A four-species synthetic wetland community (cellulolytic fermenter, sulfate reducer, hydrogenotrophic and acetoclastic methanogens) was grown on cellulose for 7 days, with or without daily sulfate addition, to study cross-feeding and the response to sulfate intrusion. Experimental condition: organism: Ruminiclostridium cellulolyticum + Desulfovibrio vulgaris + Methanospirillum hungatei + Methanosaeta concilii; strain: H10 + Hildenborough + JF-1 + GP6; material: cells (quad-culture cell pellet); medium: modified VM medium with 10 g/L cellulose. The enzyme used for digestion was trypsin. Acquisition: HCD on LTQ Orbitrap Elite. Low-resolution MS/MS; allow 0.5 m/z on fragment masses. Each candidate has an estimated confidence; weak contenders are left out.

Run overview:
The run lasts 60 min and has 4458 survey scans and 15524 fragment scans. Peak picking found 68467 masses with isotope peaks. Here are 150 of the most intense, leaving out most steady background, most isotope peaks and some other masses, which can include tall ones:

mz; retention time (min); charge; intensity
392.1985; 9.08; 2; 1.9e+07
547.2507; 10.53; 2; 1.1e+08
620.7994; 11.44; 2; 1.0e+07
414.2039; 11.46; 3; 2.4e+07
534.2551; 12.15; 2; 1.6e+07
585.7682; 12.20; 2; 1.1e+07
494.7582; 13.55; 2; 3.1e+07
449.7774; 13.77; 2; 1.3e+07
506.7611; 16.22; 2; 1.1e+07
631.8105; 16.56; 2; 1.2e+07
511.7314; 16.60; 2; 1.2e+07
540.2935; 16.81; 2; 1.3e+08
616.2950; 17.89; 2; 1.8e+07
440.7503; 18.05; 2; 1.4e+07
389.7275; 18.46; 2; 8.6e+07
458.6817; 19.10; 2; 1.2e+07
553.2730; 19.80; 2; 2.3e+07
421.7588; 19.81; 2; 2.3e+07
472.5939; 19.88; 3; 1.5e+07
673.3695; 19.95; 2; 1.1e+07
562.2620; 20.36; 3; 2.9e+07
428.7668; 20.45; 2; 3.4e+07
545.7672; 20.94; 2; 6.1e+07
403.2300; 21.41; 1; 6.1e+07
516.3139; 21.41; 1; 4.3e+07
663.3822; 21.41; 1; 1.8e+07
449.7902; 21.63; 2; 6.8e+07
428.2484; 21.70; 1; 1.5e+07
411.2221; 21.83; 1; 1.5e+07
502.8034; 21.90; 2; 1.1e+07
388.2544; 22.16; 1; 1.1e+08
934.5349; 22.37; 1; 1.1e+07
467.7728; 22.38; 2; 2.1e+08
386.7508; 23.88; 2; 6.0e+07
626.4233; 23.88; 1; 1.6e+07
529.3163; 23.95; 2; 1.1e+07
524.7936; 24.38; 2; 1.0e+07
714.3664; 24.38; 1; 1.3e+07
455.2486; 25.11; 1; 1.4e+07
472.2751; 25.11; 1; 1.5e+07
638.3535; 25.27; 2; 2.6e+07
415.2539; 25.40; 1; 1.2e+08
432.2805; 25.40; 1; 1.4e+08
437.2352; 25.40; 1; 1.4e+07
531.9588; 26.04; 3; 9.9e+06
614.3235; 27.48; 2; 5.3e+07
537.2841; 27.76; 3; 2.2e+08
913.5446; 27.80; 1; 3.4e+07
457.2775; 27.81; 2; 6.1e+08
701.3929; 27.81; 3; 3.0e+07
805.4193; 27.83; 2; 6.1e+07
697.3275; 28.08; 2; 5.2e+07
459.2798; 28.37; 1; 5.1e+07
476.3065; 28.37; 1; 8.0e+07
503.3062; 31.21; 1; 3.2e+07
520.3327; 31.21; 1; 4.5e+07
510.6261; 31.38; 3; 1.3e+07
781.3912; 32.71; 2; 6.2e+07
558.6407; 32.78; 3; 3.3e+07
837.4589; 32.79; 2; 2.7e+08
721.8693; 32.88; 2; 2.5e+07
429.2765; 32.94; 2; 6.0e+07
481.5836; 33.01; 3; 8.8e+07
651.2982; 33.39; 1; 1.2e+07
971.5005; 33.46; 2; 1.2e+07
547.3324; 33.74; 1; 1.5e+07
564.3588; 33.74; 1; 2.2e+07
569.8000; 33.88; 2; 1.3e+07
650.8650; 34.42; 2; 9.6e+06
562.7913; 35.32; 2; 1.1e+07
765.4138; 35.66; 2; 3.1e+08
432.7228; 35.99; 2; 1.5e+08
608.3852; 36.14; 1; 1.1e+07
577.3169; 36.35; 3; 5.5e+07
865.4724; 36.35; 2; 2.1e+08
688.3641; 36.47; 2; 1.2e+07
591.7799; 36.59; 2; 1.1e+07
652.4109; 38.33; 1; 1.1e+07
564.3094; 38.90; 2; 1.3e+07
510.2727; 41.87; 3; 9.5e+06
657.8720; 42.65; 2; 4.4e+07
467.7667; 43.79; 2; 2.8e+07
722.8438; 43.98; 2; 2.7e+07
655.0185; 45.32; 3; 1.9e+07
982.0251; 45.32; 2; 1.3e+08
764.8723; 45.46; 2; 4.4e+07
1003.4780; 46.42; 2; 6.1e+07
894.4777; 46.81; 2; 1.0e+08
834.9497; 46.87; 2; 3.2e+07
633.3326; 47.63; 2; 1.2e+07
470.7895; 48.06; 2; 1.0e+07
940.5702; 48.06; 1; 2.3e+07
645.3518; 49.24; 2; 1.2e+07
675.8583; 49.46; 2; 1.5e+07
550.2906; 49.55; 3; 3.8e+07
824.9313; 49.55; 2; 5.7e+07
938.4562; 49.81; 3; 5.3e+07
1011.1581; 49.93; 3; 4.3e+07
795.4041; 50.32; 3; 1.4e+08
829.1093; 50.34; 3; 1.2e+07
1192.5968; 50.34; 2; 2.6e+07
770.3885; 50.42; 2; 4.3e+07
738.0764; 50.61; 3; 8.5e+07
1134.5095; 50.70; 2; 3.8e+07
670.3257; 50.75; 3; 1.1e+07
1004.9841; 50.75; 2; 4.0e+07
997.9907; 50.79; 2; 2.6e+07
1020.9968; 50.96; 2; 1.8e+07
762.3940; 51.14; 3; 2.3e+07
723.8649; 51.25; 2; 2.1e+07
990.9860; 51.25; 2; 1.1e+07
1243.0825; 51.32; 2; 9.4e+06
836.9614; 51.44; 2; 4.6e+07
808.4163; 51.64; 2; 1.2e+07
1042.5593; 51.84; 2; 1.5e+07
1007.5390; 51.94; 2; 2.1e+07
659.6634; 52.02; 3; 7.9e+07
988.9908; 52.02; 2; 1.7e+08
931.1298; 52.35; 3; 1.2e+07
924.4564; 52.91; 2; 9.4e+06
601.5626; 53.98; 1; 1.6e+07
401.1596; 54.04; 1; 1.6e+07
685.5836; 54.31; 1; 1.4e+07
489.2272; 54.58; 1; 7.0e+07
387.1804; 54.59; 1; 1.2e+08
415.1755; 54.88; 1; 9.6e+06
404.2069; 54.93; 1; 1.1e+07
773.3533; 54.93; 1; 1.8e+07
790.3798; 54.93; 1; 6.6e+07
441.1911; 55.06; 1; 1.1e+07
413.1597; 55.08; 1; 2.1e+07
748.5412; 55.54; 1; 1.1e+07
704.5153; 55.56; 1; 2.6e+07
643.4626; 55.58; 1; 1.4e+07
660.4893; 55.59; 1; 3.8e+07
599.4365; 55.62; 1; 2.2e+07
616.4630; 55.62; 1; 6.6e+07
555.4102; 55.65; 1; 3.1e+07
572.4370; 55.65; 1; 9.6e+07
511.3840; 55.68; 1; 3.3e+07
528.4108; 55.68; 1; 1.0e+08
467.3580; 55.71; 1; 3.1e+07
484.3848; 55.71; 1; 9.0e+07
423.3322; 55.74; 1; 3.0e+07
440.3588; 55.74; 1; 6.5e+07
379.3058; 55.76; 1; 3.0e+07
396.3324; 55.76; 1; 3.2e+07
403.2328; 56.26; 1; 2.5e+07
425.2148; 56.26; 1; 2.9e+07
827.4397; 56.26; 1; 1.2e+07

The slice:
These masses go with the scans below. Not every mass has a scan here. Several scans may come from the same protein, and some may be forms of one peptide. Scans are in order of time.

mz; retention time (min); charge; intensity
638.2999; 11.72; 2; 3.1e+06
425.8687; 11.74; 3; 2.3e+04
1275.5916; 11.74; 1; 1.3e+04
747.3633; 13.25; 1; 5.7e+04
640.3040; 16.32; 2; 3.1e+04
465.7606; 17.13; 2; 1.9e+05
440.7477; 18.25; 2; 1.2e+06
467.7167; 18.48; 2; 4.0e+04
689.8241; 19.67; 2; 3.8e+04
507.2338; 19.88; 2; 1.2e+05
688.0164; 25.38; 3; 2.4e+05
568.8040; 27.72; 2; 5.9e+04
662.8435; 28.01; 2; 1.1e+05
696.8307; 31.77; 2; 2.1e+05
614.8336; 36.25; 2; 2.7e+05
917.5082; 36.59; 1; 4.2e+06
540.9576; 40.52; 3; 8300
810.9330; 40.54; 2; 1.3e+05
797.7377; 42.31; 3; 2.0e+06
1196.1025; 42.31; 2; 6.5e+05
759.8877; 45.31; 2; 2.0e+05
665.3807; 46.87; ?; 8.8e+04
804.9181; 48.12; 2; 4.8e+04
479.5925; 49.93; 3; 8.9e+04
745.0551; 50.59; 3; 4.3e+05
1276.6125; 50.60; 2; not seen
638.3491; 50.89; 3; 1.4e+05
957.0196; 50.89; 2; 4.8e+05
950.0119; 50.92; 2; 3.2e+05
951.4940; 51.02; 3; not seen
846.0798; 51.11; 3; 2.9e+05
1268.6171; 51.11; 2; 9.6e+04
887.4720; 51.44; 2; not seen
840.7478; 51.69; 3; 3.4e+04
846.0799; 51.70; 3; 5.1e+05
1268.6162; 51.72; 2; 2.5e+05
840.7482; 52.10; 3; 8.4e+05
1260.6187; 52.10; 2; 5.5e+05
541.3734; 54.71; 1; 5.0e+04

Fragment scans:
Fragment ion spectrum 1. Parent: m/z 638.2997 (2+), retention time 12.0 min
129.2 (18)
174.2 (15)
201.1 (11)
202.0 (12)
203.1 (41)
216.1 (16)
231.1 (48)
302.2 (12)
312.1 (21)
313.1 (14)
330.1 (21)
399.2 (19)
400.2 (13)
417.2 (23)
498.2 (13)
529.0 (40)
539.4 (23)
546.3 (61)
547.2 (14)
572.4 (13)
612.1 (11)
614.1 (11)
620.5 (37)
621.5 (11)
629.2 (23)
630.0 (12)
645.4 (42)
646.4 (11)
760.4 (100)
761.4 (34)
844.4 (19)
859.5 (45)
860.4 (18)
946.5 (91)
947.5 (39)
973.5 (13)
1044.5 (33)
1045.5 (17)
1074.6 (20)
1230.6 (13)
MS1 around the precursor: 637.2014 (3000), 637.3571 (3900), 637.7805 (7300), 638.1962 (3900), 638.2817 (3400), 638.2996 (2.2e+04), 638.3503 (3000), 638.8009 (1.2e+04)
Peak annotations: a2 (174.2) | b2 (202.0) | a3 (302.2) | b3-H2O (312.1) | b3 (330.1) | b4-H2O (399.2) | b4 (417.2) | b5-H2O (498.2) | y5 (546.3) | y5 isotope (547.2) | y11-H2O 2+ (572.4) | p-H2O 2+ (629.2) | y6 (645.4) | y6 isotope (646.4) | y7 (760.4) | y7 isotope (761.4) | y8 (859.5) | y8 isotope (860.4) | y9 (946.5) | y9 isotope (947.5) | y10 (1074.6)
Candidate peptides:
1) NSQSVDVGNAER (high)

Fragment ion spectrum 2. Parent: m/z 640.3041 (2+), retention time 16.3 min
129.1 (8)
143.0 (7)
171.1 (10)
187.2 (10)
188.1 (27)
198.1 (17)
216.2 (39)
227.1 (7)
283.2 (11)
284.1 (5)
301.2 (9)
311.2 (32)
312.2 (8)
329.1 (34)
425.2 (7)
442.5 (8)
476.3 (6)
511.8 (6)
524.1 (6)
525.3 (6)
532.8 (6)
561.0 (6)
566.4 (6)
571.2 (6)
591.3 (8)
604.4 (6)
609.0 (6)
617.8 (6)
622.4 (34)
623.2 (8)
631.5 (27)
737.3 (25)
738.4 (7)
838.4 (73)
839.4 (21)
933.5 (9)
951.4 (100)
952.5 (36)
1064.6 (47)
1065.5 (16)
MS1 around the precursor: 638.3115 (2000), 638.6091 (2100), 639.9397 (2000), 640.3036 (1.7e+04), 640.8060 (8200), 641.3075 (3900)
Peak annotations: y1-H2O (129.1) | a2 (188.1) | b2-H2O (198.1) | b2 (216.2) | a3 (301.2) | b3-H2O (311.2) | b3 (329.1) | b4-NH3 (425.2) | b4 (442.5) | y9 2+ (476.3) | b5-H2O (525.3) | y10 2+ (532.8) | y6-H2O (604.4) | y6 (622.4) | y6 isotope (623.2) | p-H2O 2+ (631.5) | y7 (737.3) | y7 isotope (738.4) | y8 (838.4) | y8 isotope (839.4) | y9-H2O (933.5) | y9 (951.4) | y9 isotope (952.5) | y10 (1064.6) | y10 isotope (1065.5)
Candidate peptides:
1) NTILTDGTDSDK (fairly high)

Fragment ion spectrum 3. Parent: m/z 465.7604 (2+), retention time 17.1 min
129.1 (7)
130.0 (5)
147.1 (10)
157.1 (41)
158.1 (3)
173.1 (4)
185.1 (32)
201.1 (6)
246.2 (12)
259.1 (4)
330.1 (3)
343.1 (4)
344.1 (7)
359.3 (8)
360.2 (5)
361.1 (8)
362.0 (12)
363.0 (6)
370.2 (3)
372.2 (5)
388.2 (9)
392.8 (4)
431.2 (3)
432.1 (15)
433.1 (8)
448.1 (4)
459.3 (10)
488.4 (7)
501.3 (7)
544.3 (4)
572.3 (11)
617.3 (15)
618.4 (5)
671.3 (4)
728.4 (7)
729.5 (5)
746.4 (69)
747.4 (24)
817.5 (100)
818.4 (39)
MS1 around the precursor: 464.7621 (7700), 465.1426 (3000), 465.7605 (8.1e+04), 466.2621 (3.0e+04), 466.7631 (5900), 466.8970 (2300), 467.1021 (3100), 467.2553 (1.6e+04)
Peak annotations: y1-H2O (129.1) | y1 (147.1) | a2 (157.1) | b2 (185.1) | y2 (246.2) | y3 (359.3) | y4 (488.4) | a5 (544.3) | b5 (572.3) | y5 (617.3) | y5 isotope (618.4) | y6-H2O (728.4) | y6 (746.4) | y6 isotope (747.4) | y7 (817.5) | y7 isotope (818.4)
Candidate peptides:
1) IAEEQ[Deamidated]IVK (high)

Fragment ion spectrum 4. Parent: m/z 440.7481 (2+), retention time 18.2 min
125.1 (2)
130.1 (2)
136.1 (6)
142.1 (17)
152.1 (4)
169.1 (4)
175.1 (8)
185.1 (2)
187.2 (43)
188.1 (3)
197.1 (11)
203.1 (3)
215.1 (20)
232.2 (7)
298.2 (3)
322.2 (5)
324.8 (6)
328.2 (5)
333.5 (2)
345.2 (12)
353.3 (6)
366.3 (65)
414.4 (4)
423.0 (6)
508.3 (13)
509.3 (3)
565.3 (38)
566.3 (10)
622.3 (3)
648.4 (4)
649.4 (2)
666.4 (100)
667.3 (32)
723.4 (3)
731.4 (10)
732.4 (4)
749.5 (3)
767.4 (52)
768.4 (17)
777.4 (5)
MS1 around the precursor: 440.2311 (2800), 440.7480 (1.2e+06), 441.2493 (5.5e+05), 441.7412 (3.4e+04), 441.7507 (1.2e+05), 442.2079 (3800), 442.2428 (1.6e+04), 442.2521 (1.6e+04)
Peak annotations: immonium Y (136.1) | y1 (175.1) | a2 (187.2) | b2-H2O (197.1) | b2 (215.1) | y2 (232.2) | b3-H2O (298.2) | y3-NH3 (328.2) | y3 (345.2) | y4 (508.3) | y4 isotope (509.3) | y5 (565.3) | y5 isotope (566.3) | y6-H2O (648.4) | y6 (666.4) | y6 isotope (667.3) | y7-H2O (749.5) | y7 (767.4) | y7 isotope (768.4)
Candidate peptides:
1) ITTGYLGR (high)

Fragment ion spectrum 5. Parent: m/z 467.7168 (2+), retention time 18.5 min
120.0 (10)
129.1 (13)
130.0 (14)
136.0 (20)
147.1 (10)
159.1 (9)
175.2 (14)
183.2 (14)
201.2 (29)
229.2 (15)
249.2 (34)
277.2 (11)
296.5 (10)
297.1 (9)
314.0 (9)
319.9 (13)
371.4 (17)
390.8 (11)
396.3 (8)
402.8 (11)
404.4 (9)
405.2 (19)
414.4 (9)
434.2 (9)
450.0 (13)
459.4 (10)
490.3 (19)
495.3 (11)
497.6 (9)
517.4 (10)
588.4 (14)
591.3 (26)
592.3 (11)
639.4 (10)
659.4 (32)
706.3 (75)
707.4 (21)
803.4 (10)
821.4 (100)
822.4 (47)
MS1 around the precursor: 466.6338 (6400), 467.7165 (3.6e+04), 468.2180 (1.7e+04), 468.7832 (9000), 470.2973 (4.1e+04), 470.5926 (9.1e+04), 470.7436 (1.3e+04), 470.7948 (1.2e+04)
Peak annotations: immonium W (159.1) | y1 (175.2) | a2 (201.2) | b2 (229.2) | y4 2+ (296.5) | y3 (490.3) | y4 (591.3) | y4 isotope (592.3) | y5 (706.3) | y5 isotope (707.4) | y6-H2O (803.4) | y6 (821.4) | y6 isotope (822.4)
Candidate peptides:
1) IDDTWER (high)

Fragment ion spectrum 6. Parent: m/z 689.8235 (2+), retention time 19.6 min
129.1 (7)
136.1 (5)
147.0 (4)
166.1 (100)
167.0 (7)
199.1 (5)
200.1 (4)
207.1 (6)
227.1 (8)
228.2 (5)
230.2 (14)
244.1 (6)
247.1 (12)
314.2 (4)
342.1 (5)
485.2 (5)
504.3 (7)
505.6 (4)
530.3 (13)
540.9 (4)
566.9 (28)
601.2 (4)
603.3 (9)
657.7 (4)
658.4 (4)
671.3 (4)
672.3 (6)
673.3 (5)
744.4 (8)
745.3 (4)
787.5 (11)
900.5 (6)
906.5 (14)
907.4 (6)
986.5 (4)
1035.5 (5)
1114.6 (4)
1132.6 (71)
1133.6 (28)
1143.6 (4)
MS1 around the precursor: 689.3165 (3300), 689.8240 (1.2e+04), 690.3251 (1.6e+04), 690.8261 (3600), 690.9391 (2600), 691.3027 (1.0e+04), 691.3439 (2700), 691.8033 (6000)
Peak annotations: y1-H2O (129.1) | y1 (147.0) | b2-NH3 (230.2) | b2 (247.1) | y4 (504.3) | y10 2+ (566.9) | y5 (603.3) | y8 (906.5) | y8 isotope (907.4) | y9 (1035.5) | y10-H2O (1114.6) | y10 (1132.6) | y10 isotope (1133.6)
Candidate peptides:
1) VM[Oxidation]PESTDVDLEK (high)

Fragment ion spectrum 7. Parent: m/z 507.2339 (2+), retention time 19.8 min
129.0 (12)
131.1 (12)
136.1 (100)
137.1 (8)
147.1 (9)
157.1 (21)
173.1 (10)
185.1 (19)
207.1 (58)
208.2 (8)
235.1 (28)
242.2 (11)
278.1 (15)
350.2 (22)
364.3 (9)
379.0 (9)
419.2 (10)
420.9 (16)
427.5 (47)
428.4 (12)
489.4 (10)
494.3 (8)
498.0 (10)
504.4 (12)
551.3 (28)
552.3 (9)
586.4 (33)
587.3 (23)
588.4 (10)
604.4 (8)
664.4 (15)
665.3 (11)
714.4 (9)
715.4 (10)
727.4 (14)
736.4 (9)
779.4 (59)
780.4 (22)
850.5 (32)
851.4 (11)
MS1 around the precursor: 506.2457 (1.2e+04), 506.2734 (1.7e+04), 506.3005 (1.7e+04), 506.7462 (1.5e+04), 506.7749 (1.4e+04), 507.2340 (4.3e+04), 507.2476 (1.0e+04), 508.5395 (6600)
Peak annotations: y1-H2O (129.0) | y1 (147.1) | a2 (207.1) | b2 (235.1) | y2 (278.1) | b3 (350.2) | y4 (494.3) | y5 (551.3) | y5 isotope (552.3) | y6 (664.4) | b7 (736.4) | y7 (779.4) | y7 isotope (780.4) | y8 (850.5) | y8 isotope (851.4)
Candidate peptides:
1) YADLGSEMK (high)

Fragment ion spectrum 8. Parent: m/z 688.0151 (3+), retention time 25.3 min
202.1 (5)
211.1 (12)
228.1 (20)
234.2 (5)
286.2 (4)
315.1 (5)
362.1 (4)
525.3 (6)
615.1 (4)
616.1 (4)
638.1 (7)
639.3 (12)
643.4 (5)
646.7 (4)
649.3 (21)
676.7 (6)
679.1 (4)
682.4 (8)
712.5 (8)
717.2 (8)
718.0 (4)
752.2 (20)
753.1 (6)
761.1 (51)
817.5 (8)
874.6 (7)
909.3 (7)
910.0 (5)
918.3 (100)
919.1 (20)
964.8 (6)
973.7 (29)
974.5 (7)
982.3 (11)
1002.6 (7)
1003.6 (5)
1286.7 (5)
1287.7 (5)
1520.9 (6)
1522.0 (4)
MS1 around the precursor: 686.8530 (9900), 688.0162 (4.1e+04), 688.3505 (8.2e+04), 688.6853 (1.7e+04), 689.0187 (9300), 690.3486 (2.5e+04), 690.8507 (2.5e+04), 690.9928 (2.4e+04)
Peak annotations: b2-NH3 (211.1) | b2 (228.1) | y2 (234.2) | b3 (315.1) | y3 (362.1) | y5 or b6 (639.3) | y12 2+ or b13 2+ (712.5) | y13-H2O 2+ or y6 (752.2) | y13 2+ (761.1) | y14 2+ (817.5) | y15 2+ (874.6) | y16 2+ (918.3) | y17 2+ (982.3) | y8 (1002.6) | y8 isotope (1003.6) | y11 (1286.7) | y13 (1520.9) | y13 isotope (1522.0)
Candidate peptides:
1) VQSNIPHGQVSYINYQSK (high)

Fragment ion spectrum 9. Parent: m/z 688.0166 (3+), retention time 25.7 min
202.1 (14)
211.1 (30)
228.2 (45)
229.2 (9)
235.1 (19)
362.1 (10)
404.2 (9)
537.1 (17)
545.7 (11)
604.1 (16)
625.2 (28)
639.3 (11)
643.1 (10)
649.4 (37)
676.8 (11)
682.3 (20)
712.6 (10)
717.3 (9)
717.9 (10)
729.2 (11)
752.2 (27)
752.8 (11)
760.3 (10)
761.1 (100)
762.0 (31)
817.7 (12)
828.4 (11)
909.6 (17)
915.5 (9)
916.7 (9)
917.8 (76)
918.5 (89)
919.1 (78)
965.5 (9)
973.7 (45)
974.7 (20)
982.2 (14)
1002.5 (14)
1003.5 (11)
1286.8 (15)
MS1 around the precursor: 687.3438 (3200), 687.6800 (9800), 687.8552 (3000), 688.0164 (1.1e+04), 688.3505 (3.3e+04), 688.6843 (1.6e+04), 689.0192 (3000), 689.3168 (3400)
Same precursor as scan 8 and at about the same time. Recurring here: scan 8's b2, y3, y8, y11, y13 2+, y14 2+, y16 2+ and y17 2+.
Peak annotations: b2-NH3 (211.1) | b2 (228.2) | y3 (362.1) | y5 or b6 (639.3) | p-H2O 3+ (682.3) | y12 2+ or b13 2+ (712.6) | y13 2+ (761.1) | y14 2+ (817.7) | y7 (915.5) | y16 2+ (917.8) | y17 2+ (982.2) | y8 (1002.5) | y8 isotope (1003.5) | y11 (1286.8)
Candidate peptides:
1) VQSNIPHGQVSYINYQSK (high)

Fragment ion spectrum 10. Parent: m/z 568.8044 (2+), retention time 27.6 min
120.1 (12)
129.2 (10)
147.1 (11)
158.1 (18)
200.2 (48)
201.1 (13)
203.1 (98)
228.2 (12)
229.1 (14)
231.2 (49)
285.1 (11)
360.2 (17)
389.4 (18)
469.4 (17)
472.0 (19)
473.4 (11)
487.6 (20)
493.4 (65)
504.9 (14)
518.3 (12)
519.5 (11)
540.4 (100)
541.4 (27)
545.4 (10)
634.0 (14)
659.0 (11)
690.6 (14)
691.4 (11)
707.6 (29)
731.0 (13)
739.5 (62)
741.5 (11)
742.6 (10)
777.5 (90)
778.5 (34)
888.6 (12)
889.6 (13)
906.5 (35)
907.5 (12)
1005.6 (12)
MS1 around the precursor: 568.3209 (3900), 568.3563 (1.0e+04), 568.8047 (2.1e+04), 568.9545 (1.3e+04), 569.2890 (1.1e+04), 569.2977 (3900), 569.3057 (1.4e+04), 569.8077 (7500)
Peak annotations: y1-H2O (129.2) | y1 (147.1) | a2 (203.1) | b2 (231.2) | b3 (360.2) | y7 2+ (389.4) | y7 (777.5) | y7 isotope (778.5) | y8 (906.5) | y8 isotope (907.5) | y9 (1005.6)
Candidate peptides:
1) MVEPGTYVIK (high)

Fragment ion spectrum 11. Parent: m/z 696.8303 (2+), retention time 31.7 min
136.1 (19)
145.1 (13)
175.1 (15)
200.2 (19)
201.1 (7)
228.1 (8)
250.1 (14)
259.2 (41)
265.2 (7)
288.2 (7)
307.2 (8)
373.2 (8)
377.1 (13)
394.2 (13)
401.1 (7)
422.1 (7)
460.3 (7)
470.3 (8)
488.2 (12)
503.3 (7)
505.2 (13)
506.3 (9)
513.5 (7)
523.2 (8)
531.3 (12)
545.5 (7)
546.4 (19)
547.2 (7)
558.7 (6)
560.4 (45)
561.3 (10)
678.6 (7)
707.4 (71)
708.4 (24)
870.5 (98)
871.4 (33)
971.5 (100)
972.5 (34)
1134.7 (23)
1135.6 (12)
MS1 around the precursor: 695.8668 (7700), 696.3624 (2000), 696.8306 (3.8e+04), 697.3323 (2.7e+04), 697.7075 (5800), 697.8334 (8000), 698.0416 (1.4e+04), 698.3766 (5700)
Peak annotations: immonium Y (136.1) | b2 (145.1) | y1 (175.1) | b3 (259.2) | y2 (288.2) | a4 (394.2) | b4 (422.1) | y4 (503.3) | b5-H2O (505.2) | b5 (523.2) | y5 (560.4) | y5 isotope (561.3) | y6 (707.4) | y6 isotope (708.4) | y7 (870.5) | y7 isotope (871.4) | y8 (971.5) | y8 isotope (972.5) | y9 (1134.7) | y9 isotope (1135.6)
Candidate peptides:
1) SGNYTYFGNTLR (high)

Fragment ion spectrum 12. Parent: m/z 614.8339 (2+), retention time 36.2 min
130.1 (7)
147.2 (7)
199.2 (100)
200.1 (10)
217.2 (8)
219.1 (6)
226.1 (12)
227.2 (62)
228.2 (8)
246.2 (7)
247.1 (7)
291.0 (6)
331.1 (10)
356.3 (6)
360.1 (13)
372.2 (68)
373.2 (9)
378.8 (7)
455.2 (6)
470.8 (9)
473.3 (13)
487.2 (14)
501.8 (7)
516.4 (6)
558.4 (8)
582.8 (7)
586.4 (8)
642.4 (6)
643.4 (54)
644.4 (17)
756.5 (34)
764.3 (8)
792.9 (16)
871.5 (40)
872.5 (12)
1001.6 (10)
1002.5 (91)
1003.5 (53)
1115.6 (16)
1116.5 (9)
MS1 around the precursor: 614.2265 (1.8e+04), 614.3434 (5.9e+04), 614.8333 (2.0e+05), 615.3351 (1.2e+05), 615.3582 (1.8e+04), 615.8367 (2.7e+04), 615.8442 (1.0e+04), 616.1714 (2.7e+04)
Peak annotations: y1-NH3 (130.1) | y1 (147.2) | a2 (199.2) | b2 (227.2) | y3 (372.2) | y3 isotope (373.2) | y7 2+ (378.8) | b4-H2O (455.2) | b4 (473.3) | y4 (487.2) | y9 2+ (501.8) | y10 2+ or a5 (558.4) | b5 or y5 (586.4) | y6 (643.4) | y6 isotope (644.4) | y7 (756.5) | y8 (871.5) | y8 isotope (872.5) | y9 (1002.5) | y9 isotope (1003.5) | y10 (1115.6) | y10 isotope (1116.5)
Candidate peptides:
1) ILMDLGVDPQK (high)

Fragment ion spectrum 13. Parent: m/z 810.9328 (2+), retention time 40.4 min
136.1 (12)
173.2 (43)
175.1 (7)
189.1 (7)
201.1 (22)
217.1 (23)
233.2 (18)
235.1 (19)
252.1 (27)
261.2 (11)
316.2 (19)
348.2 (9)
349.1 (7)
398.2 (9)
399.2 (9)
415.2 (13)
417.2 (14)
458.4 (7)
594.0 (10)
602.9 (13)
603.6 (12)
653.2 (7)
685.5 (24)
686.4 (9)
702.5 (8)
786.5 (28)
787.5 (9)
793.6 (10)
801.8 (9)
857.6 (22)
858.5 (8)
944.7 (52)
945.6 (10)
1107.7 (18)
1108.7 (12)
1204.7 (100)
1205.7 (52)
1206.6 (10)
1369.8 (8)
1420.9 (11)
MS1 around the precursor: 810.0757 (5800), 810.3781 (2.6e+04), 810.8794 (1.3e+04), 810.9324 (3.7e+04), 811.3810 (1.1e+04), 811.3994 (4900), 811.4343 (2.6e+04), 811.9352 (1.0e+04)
Peak annotations: immonium Y (136.1) | a2 (173.2) | y1 (175.1) | b2 (201.1) | b3 (316.2) | b4 (417.2) | y4 (458.4) | y12-H2O 2+ (594.0) | y12 2+ (602.9) | y7 (685.5) | y7 isotope (686.4) | y8 (786.5) | y8 isotope (787.5) | p-H2O 2+ (801.8) | y9 (857.6) | y9 isotope (858.5) | y10 (944.7) | y10 isotope (945.6) | y11 (1107.7) | y11 isotope (1108.7) | y12 (1204.7) | y12 isotope (1205.7) | y14 (1420.9)
Candidate peptides:
1) SIDTPYSATGGIAVLR (high)

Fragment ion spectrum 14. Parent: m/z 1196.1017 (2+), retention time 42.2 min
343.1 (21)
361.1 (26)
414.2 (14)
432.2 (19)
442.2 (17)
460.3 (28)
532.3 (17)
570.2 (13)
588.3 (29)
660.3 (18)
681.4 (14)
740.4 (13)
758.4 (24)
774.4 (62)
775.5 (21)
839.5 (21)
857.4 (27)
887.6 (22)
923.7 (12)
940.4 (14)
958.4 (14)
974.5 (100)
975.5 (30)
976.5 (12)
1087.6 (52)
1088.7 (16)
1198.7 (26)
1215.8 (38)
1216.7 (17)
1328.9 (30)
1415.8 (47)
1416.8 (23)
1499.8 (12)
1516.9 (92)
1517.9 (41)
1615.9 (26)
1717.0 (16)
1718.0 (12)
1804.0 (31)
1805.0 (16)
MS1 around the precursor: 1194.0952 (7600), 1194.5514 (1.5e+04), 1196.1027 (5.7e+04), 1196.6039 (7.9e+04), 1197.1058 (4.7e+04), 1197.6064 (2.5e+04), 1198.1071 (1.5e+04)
Peak annotations: b4-H2O (343.1) | b4 (361.1) | b5-H2O (442.2) | b5 (460.3) | y4 (532.3) | b6-H2O (570.2) | b6 (588.3) | y5 (660.3) | b8-H2O (758.4) | y6 (774.4) | y6 isotope (775.5) | b9-H2O (857.4) | y7 (887.6) | b10-H2O (958.4) | y8 (974.5) | y8 isotope (975.5) | b10 (976.5) | y9 (1087.6) | y9 isotope (1088.7) | y10-NH3 (1198.7) | y10 (1215.8) | y10 isotope (1216.7) | y11 (1328.9) | y12 (1415.8) | y12 isotope (1416.8) | y13-NH3 (1499.8) | y13 (1516.9) | y13 isotope (1517.9) | y14 (1615.9) | y15 (1717.0) | y15 isotope (1718.0) | y16 (1804.0) | y16 isotope (1805.0)
Candidate peptides:
1) SGTDVQSTVTSLQISINQEQQK (high)

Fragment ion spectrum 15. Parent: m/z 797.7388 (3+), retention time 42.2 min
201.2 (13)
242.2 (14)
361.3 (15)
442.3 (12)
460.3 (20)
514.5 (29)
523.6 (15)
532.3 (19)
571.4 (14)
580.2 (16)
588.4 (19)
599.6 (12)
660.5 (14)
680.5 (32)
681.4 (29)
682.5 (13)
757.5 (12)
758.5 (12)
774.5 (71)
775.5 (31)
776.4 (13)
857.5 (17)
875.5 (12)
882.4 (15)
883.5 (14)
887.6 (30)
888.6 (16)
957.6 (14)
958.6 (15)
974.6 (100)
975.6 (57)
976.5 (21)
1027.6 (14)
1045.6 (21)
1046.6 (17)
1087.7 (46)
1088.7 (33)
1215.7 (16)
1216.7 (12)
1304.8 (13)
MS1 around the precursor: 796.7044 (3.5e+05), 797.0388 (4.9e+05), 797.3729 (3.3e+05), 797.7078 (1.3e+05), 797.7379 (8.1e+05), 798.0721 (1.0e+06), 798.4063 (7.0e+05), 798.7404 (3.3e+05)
Same neutral mass as scan 14, at another charge and at about the same time. Recurring here: that scan's b6, y4, y5, y6, y7, y8, y9 and y10.
Peak annotations: b4 (361.3) | b5-H2O (442.3) | b5 (460.3) | b11-H2O 2+ (523.6) | y4 (532.3) | b6-NH3 (571.4) | b6 (588.4) | y5 (660.5) | y6-NH3 (757.5) | y6 (774.5) | y6 isotope (775.5) | b9-H2O or b17-H2O 2+ (857.5) | b9 (875.5) | y7 (887.6) | y7 isotope (888.6) | y8-NH3 or y17-H2O 2+ (957.6) | y8 (974.6) | y8 isotope (975.6) | b11-H2O (1045.6) | b11-H2O isotope (1046.6) | y9 (1087.7) | y9 isotope (1088.7) | y10 (1215.7) | y10 isotope (1216.7) | b13 (1304.8)
Candidate peptides:
1) SGTDVQSTVTSLQISINQEQQK (high)

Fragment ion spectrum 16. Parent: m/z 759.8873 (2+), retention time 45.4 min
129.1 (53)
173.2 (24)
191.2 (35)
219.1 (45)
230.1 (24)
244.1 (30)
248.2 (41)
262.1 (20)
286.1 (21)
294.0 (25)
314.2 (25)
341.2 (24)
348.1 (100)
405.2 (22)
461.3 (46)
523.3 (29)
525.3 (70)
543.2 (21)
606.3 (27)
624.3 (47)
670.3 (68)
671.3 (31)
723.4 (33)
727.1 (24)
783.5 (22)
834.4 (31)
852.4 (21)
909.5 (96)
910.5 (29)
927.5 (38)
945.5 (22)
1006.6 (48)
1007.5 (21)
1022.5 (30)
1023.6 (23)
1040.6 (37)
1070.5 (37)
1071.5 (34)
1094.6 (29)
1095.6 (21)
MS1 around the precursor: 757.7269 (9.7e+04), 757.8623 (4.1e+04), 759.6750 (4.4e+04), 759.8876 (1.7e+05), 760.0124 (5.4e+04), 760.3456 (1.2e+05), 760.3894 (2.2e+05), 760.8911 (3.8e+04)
Peak annotations: none made
Candidate peptides: unknown

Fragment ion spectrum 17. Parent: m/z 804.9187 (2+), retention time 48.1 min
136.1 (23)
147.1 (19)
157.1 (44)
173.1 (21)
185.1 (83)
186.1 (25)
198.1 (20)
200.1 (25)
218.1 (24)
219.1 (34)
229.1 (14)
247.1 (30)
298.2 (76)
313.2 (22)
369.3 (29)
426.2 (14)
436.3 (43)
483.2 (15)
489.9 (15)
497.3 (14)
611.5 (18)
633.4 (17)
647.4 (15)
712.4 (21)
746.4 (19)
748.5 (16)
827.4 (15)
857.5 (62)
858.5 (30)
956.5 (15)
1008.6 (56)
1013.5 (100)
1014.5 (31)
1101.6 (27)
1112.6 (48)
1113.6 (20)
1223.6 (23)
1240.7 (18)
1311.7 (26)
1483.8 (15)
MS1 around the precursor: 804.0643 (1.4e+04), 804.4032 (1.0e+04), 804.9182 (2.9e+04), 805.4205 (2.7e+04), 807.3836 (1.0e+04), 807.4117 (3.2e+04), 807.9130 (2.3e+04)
Peak annotations: none made
Candidate peptides: not identified

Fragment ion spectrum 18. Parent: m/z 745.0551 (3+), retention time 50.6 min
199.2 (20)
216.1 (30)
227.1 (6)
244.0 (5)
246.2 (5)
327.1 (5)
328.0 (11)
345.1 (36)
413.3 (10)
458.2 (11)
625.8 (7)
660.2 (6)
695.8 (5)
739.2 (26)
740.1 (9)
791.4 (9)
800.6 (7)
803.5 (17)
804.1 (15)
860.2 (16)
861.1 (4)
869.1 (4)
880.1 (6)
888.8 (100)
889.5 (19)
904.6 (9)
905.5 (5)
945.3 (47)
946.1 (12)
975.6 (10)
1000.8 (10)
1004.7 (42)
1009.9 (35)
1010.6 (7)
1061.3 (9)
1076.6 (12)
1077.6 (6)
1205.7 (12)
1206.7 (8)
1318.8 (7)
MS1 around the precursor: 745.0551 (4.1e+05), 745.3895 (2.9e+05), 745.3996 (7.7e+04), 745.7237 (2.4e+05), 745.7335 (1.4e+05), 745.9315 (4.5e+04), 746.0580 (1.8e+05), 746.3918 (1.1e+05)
Peak annotations: b2-NH3 (199.2) | b2 (216.1) | y2 (246.2) | b3-H2O (327.1) | b3-NH3 (328.0) | b3 (345.1) | b4 (458.2) | y12 2+ (660.2) | y13 2+ (695.8) | y7 (791.4) | y15 2+ (803.5) | y16 2+ (860.2) | y17 2+ (888.8) | y8 (904.6) | y8 isotope (905.5) | y18 2+ (945.3) | y9 (975.6) | y19-H2O 2+ (1000.8) | y19 2+ (1009.9) | b10-H2O (1010.6) | y10 (1076.6) | y10 isotope (1077.6) | y11 (1205.7) | y11 isotope (1206.7) | y12 (1318.8)
Candidate peptides:
1) TNELGLESAIETALSNSKEVK (high)

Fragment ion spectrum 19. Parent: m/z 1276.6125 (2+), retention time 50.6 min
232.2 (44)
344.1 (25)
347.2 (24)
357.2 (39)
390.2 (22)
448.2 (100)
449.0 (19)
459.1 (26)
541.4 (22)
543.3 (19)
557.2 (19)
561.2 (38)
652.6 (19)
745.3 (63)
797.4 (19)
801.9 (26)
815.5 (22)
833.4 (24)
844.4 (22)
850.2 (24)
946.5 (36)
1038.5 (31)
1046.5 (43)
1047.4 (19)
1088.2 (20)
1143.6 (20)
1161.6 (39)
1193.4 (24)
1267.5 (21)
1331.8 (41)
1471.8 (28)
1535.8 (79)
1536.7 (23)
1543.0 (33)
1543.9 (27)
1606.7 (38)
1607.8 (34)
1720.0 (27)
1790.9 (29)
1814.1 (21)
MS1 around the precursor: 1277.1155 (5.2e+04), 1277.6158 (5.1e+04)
Peak annotations: y2 (232.2) | y3 (347.2) | b3 (390.2) | y4 (448.2) | b4-H2O (459.1) | y5-H2O (543.3) | b5-NH3 (557.2) | y5 (561.2) | y7 (745.3) | b8 (833.4) | y8 (844.4) | b9 (946.5) | y21 2+ (1038.5) | y10 (1046.5) | y10 isotope (1047.4) | y11-H2O (1143.6) | y11 (1161.6) | p-H2O 2+ (1267.5) | y13 (1331.8) | y15 (1535.8) | y15 isotope (1536.7) | y16 (1606.7) | y16 isotope (1607.8) | y17 (1720.0) | y18 (1790.9)
Candidate peptides:
1) EM[Oxidation]LSPTSAIAGM[Oxidation]GLDSDVALITDGR (high)

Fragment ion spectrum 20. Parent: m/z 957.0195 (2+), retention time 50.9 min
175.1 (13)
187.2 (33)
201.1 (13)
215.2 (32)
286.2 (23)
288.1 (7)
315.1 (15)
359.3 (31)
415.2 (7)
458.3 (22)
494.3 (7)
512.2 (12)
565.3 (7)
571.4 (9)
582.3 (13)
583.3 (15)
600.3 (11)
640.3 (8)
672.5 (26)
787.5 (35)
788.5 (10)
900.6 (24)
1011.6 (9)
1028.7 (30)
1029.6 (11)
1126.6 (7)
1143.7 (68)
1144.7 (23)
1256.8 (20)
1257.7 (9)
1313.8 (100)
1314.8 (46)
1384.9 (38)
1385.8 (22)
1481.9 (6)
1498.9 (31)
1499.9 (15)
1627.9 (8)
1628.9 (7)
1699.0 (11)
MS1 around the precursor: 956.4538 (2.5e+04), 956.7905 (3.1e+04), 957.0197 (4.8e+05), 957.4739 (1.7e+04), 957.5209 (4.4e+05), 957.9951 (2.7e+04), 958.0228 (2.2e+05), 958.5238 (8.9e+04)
Peak annotations: y1 (175.1) | a2 (187.2) | b2 (215.2) | b3 (286.2) | y2 (288.1) | y3 (359.3) | b4 (415.2) | y4 (458.3) | b5-NH3 (512.2) | y5 (571.4) | b6-H2O (582.3) | b6-NH3 (583.3) | b6 (600.3) | b7-NH3 (640.3) | y6 (672.5) | y7 (787.5) | y7 isotope (788.5) | y8 (900.6) | y9-NH3 (1011.6) | y9 (1028.7) | y9 isotope (1029.6) | y10 (1143.7) | y10 isotope (1144.7) | y11 (1256.8) | y11 isotope (1257.7) | y12 (1313.8) | y12 isotope (1314.8) | y13 (1384.9) | y13 isotope (1385.8) | y14-NH3 (1481.9) | y14 (1498.9) | y14 isotope (1499.9) | y15 (1627.9) | y15 isotope (1628.9) | y16 (1699.0)
Candidate peptides:
1) TLAENAGLDQIDTLVALR (high)

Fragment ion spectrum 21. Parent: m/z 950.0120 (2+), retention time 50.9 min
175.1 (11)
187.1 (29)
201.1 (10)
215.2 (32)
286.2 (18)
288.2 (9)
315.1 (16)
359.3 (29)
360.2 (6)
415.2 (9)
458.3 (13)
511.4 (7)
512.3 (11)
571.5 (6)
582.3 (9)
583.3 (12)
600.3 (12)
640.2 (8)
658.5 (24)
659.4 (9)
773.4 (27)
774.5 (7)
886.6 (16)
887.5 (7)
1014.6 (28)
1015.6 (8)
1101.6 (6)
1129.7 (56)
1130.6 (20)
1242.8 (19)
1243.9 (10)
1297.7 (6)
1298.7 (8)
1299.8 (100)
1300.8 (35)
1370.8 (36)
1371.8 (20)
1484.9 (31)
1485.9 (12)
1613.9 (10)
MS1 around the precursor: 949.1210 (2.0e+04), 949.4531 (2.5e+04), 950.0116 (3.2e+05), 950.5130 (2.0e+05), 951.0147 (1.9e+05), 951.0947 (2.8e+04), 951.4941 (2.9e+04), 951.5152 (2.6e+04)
Peak annotations: y1 (175.1) | a2 (187.1) | b2 (215.2) | b3 (286.2) | y2 (288.2) | y3 (359.3) | y3 isotope (360.2) | b4 (415.2) | y4 (458.3) | b5-H2O (511.4) | b5-NH3 (512.3) | y5 (571.5) | b6-H2O (582.3) | b6-NH3 (583.3) | b6 (600.3) | b7-NH3 (640.2) | y6 (658.5) | y6 isotope (659.4) | y7 (773.4) | y7 isotope (774.5) | y8 (886.6) | y8 isotope (887.5) | y9 (1014.6) | y9 isotope (1015.6) | y10 (1129.7) | y10 isotope (1130.6) | y11 (1242.8) | y11 isotope (1243.9) | y12 (1299.8) | y12 isotope (1300.8) | y13 (1370.8) | y13 isotope (1371.8) | y14 (1484.9) | y14 isotope (1485.9) | y15 (1613.9)
Candidate peptides:
1) TLAENAGLDQIDSLVALR (high)

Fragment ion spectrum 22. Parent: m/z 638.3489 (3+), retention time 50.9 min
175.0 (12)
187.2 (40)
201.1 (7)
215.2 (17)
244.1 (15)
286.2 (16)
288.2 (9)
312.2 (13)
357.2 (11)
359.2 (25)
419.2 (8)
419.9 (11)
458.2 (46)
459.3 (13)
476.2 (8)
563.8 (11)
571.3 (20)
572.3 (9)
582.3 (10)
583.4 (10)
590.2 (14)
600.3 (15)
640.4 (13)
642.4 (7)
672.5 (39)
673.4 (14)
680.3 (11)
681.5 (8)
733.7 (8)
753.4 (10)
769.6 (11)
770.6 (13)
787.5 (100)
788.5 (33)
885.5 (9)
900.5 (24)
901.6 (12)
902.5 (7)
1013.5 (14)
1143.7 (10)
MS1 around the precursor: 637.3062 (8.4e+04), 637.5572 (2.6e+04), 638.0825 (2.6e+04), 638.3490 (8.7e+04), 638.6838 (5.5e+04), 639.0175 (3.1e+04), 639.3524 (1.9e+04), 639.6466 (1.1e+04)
Same neutral mass as scan 20, at another charge and at about the same time. Shared peaks include scan 20's y2, y3, y4, y5, y6, y7, y8 and y10.
Peak annotations: y1 (175.0) | a2 (187.2) | b2 (215.2) | b3 (286.2) | y2 (288.2) | y3 (359.2) | y4 (458.2) | y4 isotope (459.3) | y5 (571.3) | b6-H2O (582.3) | b6 (600.3) | b7-NH3 (640.4) | y6 (672.5) | y6 isotope (673.4) | b8-NH3 (753.4) | y7 (787.5) | y7 isotope (788.5) | b9 (885.5) | y8 (900.5) | y8 isotope (901.6) | b10 (1013.5) | y10 (1143.7)
Candidate peptides:
1) TLAENAGLDQIDTLVALR (high)

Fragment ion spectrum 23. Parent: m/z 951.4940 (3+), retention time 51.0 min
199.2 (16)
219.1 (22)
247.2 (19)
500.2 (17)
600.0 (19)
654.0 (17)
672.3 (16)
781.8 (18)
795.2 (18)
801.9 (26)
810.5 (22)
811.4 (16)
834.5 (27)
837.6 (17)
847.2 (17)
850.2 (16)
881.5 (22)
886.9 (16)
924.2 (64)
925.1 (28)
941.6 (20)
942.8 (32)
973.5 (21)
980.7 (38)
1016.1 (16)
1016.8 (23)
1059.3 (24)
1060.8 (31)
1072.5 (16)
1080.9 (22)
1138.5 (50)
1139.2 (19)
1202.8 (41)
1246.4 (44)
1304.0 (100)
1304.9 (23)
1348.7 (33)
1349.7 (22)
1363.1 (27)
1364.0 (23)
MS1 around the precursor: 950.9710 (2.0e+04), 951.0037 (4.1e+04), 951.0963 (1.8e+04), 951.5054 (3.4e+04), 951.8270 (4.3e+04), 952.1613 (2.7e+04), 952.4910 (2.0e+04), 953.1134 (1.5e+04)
Peak annotations: a2 (219.1) | b2 (247.2) | y4 (500.2) | y14 2+ (781.8) | y8-H2O (881.5) | y17 2+ (924.2) | y18 2+ (980.7) | y19 2+ (1016.1) | y20 2+ (1080.9) | y21 2+ (1138.5) | y22 2+ (1202.8) | y23 2+ (1246.4) | y24 2+ (1304.0)
Candidate peptides:
1) VFDSEDEAITAIYSGQINKGDVVIIR (fairly high)

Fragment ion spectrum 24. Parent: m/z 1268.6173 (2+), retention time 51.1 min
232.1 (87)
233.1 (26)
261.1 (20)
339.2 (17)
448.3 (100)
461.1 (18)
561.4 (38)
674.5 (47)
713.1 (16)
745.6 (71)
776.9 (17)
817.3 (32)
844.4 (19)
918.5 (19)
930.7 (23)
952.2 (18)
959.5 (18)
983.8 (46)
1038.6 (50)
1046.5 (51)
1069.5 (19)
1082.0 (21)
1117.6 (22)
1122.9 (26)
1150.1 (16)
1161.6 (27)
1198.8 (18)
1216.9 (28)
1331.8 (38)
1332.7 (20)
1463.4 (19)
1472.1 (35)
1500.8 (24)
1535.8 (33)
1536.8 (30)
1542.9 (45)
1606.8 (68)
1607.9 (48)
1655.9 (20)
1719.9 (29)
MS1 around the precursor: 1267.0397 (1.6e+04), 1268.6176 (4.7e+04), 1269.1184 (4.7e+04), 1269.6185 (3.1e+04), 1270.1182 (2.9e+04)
Relative to scan 19, the neutral mass is about 15.99 Da lighter. Shared peaks include scan 19's y8, y10, y11, y13, y15, y16, y17 and y21 2+. Moved by the same mass: that scan's b8 to 817.3.
Peak annotations: y2 (232.1) | b2 (261.1) | y4 (448.3) | b4 (461.1) | y5 (561.4) | y6 (674.5) | y7 (745.6) | b8 (817.3) | y8 (844.4) | b9 or y19-H2O 2+ (930.7) | y9 (959.5) | y21 2+ (1038.6) | y10 (1046.5) | y22 2+ (1082.0) | y11 (1161.6) | y13 (1331.8) | y13 isotope (1332.7) | y15 (1535.8) | y15 isotope (1536.8) | y16 (1606.8) | y16 isotope (1607.9) | y17 (1719.9)
Candidate peptides:
1) EMLSPTSAIAGM[Oxidation]GLDSDVALITDGR (high)

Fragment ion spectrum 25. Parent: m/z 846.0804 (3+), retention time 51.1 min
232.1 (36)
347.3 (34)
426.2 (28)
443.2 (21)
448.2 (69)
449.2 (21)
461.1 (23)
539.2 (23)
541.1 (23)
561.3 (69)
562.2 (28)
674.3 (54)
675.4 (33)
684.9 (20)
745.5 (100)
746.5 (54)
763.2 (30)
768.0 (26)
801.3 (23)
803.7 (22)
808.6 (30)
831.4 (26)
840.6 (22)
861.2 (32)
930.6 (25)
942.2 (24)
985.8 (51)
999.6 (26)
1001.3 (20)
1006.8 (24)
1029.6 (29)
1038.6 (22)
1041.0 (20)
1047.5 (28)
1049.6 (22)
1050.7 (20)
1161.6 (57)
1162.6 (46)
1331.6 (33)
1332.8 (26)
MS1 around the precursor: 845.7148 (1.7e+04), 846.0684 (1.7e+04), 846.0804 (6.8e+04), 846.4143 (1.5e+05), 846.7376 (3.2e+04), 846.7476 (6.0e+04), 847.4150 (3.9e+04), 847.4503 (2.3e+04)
The same neutral mass as scan 24, at another charge and at about the same time. Shared peaks include scan 24's y2, y4, y5, y6, y7, y11, y13 and y21 2+.
Peak annotations: y2 (232.1) | y3 (347.3) | b4-H2O (443.2) | y4 (448.2) | y4 isotope (449.2) | b4 (461.1) | y5 (561.3) | y5 isotope (562.2) | y6 (674.3) | y7 (745.5) | y16 2+ (803.7) | b9 (930.6) | y10-NH3 or y21-H2O 2+ (1029.6) | y21 2+ (1038.6) | y11 (1161.6) | y11 isotope (1162.6) | y13 (1331.6) | y13 isotope (1332.8)
Candidate peptides:
1) EMLSPTSAIAGM[Oxidation]GLDSDVALITDGR (high)

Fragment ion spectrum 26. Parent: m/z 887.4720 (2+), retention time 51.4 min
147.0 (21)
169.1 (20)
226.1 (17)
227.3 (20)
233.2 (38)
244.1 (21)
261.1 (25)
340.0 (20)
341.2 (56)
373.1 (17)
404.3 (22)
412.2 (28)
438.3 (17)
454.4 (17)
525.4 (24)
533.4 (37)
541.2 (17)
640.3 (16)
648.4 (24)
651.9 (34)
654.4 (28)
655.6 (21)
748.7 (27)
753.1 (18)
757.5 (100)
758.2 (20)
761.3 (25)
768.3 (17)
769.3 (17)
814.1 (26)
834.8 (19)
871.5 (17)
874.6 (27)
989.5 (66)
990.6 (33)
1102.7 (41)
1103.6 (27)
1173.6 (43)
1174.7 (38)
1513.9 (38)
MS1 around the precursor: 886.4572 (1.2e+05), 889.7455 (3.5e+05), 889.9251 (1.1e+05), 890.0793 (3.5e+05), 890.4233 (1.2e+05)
Peak annotations: a2 (233.2) | y2-H2O or b2-NH3 (244.1) | b2 (261.1) | y4 (404.3) | y5 (533.4) | y6 (648.4) | b6-H2O (654.4) | y14-H2O 2+ or b14-NH3 2+ (748.7) | y14 2+ or a7 (757.5) | y7 (761.3) | y15 2+ (814.1) | y8 (874.6) | y9 (989.5) | y9 isotope (990.6) | y10 (1102.7) | y10 isotope (1103.6) | y11 (1173.6) | y11 isotope (1174.7) | y14 (1513.9)
Candidate peptides:
1) FLPDKAIDLIDEAASR (high)

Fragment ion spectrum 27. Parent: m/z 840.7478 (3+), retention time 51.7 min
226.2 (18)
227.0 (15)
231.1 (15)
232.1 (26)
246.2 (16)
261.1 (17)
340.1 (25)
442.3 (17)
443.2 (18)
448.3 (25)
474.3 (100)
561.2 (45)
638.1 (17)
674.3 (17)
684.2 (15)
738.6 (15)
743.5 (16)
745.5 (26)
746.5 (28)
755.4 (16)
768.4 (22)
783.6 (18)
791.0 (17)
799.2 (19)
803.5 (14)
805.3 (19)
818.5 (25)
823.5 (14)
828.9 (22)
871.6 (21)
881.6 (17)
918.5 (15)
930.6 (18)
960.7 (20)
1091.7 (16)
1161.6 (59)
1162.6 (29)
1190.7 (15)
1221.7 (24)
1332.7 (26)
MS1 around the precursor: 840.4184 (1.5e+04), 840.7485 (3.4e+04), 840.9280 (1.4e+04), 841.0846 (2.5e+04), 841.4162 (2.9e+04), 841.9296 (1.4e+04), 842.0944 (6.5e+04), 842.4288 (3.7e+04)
Against scan 25, the neutral mass is about 16.00 Da lighter. Recurring here: scan 25's b9, y2, y4, y5, y6, y7 and y11.
Peak annotations: y2 (232.1) | b2 (261.1) | b4-H2O (443.2) | y4 (448.3) | y5 (561.2) | y12 2+ (638.1) | y6 (674.3) | y7 (745.5) | b7 (746.5) | b9 (930.6) | y11 (1161.6) | y11 isotope (1162.6)
Candidate peptides:
1) EMLSPTSAIAGMGLDSDVALITDGR (fairly high)

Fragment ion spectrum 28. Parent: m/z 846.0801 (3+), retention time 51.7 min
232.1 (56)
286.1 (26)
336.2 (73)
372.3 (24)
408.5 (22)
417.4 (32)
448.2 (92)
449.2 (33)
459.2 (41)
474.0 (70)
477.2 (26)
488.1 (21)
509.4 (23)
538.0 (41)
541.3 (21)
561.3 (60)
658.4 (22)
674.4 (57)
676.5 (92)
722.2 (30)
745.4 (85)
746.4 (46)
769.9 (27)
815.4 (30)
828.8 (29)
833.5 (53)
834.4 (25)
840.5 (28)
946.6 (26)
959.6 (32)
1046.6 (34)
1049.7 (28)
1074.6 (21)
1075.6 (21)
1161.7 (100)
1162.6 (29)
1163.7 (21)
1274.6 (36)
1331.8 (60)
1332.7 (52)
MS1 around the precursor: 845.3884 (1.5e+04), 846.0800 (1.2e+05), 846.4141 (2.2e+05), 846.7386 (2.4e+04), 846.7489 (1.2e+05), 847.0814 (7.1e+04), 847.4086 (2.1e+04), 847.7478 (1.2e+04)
The same precursor as scan 25. A modification may sit on another residue here, which would move the fragments between the two sites. Shared peaks include that scan's y2, y4, y5, y6, y7, y11 and y13.
Peak annotations: y2 (232.1) | b3-H2O (372.3) | y4 (448.2) | y4 isotope (449.2) | b4-H2O (459.2) | b4 (477.2) | b10 2+ (509.4) | y5 (561.3) | y6 (674.4) | y7 (745.4) | y7 isotope (746.4) | b8-H2O (815.4) | b8 (833.5) | b8 isotope (834.4) | p-H2O 3+ (840.5) | b9 (946.6) | y9 (959.6) | y10 (1046.6) | b11 (1074.6) | y11 (1161.7) | y11 isotope (1162.6) | y12 (1274.6) | y13 (1331.8) | y13 isotope (1332.7)
Candidate peptides:
1) EM[Oxidation]LSPTSAIAGMGLDSDVALITDGR (high)

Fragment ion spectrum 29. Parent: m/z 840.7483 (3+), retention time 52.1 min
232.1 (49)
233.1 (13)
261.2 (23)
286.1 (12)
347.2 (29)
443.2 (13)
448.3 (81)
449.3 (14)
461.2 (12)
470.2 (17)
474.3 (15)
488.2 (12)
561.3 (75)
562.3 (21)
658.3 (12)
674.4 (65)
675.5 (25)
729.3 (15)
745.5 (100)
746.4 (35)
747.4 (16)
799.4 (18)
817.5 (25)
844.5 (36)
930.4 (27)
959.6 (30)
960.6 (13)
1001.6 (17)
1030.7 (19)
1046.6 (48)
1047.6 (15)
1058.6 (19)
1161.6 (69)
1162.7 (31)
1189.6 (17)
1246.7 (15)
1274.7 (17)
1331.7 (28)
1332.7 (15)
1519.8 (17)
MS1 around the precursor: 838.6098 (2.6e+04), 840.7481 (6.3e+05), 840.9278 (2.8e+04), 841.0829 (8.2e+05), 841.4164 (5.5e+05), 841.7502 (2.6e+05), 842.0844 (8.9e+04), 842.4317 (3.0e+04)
Same precursor as scan 27 and at about the same time. The peaks in common include scan 27's b2, b9, y2, y4, y5, y6, y7 and y11.
Peak annotations: y2 (232.1) | b2 (261.2) | y3 (347.2) | b4-H2O (443.2) | y4 (448.3) | y4 isotope (449.3) | b4 (461.2) | y5 (561.3) | y5 isotope (562.3) | y6 (674.4) | y6 isotope (675.5) | y7 (745.5) | b8-H2O (799.4) | b8 (817.5) | y8 (844.5) | b9 (930.4) | y9 (959.6) | y9 isotope (960.6) | b10 (1001.6) | y21 2+ (1030.7) | y10 (1046.6) | y10 isotope (1047.6) | b11 (1058.6) | y11 (1161.6) | y11 isotope (1162.7) | b12 (1189.6) | b13 (1246.7) | y12 (1274.7) | y13 (1331.7) | y13 isotope (1332.7) | y15 (1519.8)
Candidate peptides:
1) EMLSPTSAIAGMGLDSDVALITDGR (high)

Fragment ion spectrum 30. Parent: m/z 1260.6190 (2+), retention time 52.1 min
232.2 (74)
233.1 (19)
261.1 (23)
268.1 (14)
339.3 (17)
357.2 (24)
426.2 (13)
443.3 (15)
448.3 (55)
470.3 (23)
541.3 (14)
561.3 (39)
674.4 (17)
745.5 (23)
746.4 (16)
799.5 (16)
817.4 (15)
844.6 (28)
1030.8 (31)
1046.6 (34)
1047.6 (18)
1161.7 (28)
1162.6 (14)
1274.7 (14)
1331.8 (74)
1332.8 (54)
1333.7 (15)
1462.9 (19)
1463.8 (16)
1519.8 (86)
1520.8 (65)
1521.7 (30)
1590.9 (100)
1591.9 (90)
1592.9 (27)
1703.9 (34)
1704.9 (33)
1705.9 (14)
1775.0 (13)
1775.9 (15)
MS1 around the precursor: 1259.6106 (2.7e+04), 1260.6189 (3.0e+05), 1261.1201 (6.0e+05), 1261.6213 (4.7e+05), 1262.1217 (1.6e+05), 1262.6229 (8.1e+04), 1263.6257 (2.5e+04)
Same neutral mass as scan 29, in a different charge state and at about the same time. Shared peaks include scan 29's y7, y8, y10, y11, y12, y13, y15 and y21 2+.
Peak annotations: y2 (232.2) | b2 (261.1) | b3-NH3 (357.2) | b4-H2O (443.3) | y4 (448.3) | y5 (561.3) | y6 (674.4) | y7 (745.5) | b7 (746.4) | b8-H2O (799.5) | b8 (817.4) | y8 (844.6) | y21 2+ (1030.8) | y10 (1046.6) | y10 isotope (1047.6) | y11 (1161.7) | y11 isotope (1162.6) | y12 (1274.7) | y13 (1331.8) | y13 isotope (1332.8) | y14 (1462.9) | y14 isotope (1463.8) | y15 (1519.8) | y15 isotope (1520.8) | y16 (1590.9) | y16 isotope (1591.9) | y17 (1703.9) | y17 isotope (1704.9) | y18 (1775.0)
Candidate peptides:
1) EMLSPTSAIAGMGLDSDVALITDGR (high)

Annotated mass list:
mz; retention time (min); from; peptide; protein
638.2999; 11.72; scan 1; NSQSVDVGNAER; Carbohydrate-binding family 9 (B8I288)
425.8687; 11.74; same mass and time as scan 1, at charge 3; NSQSVDVGNAER; Carbohydrate-binding family 9 (B8I288)
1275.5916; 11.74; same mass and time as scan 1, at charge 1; NSQSVDVGNAER; Carbohydrate-binding family 9 (B8I288)
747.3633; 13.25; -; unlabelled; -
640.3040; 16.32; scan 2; NTILTDGTDSDK; DNA mismatch repair protein MutS domain protein (B8I632)
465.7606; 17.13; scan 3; IAEEQ[Deamidated]IVK; Outer membrane efflux protein (B8I1P8)
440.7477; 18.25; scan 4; ITTGYLGR; ilvD
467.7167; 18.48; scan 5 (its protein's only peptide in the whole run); IDDTWER; Uncharacterized protein (F4C0J6) (rests on one peptide)
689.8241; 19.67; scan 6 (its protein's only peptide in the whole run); VM[Oxidation]PESTDVDLEK; ef1B (rests on one peptide)
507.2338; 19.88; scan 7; YADLGSEMK; panB
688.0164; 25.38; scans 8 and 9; VQSNIPHGQVSYINYQSK; cellulase (B8I0L3)
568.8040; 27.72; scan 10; MVEPGTYVIK; celCCC
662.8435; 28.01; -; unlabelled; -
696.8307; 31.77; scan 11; SGNYTYFGNTLR; celCCC
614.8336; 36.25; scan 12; ILMDLGVDPQK; ATPase AAA-2 domain protein (B8I5P7)
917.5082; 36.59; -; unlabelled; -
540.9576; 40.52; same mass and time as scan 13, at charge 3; SIDTPYSATGGIAVLR; ilvD
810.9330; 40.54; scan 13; SIDTPYSATGGIAVLR; ilvD
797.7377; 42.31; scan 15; SGTDVQSTVTSLQISINQEQQK; Outer membrane efflux protein (B8I1P8)
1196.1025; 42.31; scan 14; SGTDVQSTVTSLQISINQEQQK; Outer membrane efflux protein (B8I1P8)
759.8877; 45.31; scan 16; unlabelled; -
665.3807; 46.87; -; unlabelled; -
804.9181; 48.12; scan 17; unlabelled; -
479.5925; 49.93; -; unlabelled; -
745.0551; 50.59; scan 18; TNELGLESAIETALSNSKEVK; Outer membrane efflux protein (B8I1P8)
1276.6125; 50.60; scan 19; EM[Oxidation]LSPTSAIAGM[Oxidation]GLDSDVALITDGR; ilvD
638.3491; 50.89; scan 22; TLAENAGLDQIDTLVALR; thsA
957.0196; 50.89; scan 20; TLAENAGLDQIDTLVALR; thsA
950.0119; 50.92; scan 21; TLAENAGLDQIDSLVALR; a variant or close relative of thsA
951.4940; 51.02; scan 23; VFDSEDEAITAIYSGQINKGDVVIIR; ilvD
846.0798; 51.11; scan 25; EMLSPTSAIAGM[Oxidation]GLDSDVALITDGR; ilvD
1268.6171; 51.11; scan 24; EMLSPTSAIAGM[Oxidation]GLDSDVALITDGR; ilvD
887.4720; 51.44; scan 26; FLPDKAIDLIDEAASR; ATPase AAA-2 domain protein (B8I5P7)
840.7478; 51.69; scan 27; EMLSPTSAIAGMGLDSDVALITDGR; ilvD
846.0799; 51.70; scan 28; EM[Oxidation]LSPTSAIAGMGLDSDVALITDGR; ilvD
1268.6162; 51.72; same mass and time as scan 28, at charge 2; EM[Oxidation]LSPTSAIAGMGLDSDVALITDGR; ilvD
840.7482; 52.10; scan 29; EMLSPTSAIAGMGLDSDVALITDGR; ilvD
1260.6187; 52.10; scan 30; EMLSPTSAIAGMGLDSDVALITDGR; ilvD
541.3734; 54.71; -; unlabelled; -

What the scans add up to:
- Scans 3, 14, 15 and 18: 3 peptides of Outer membrane efflux protein (Ccel_3395, B8I1P8). These scans cover residues 28-48, 155-176 and 223-230 of its 365 residues.
- Scans 4, 13, 19, 23, 24, 25, 27, 28, 29 and 30: 4 peptides of Dihydroxy-acid dehydratase (ilvD, B8I5A9). These scans cover residues 362-377, 405-430, 442-466 and 530-537 of its 552 residues.
- Scans 10 and 11: 2 peptides of Endoglucanase C (celCCC, P37699). These scans cover residues 194-203 and 367-378 of its 460 residues.
- Scans 12 and 26: 2 peptides of ATPase AAA-2 domain protein (Ccel_0327, B8I5P7). These scans cover residues 123-133 and 388-403 of its 810 residues.
- Scans 20, 21 and 22: 2 peptides of Thermosome subunit alpha (thsA, F4BUI2, Methanothrix soehngenii) or of its close relatives.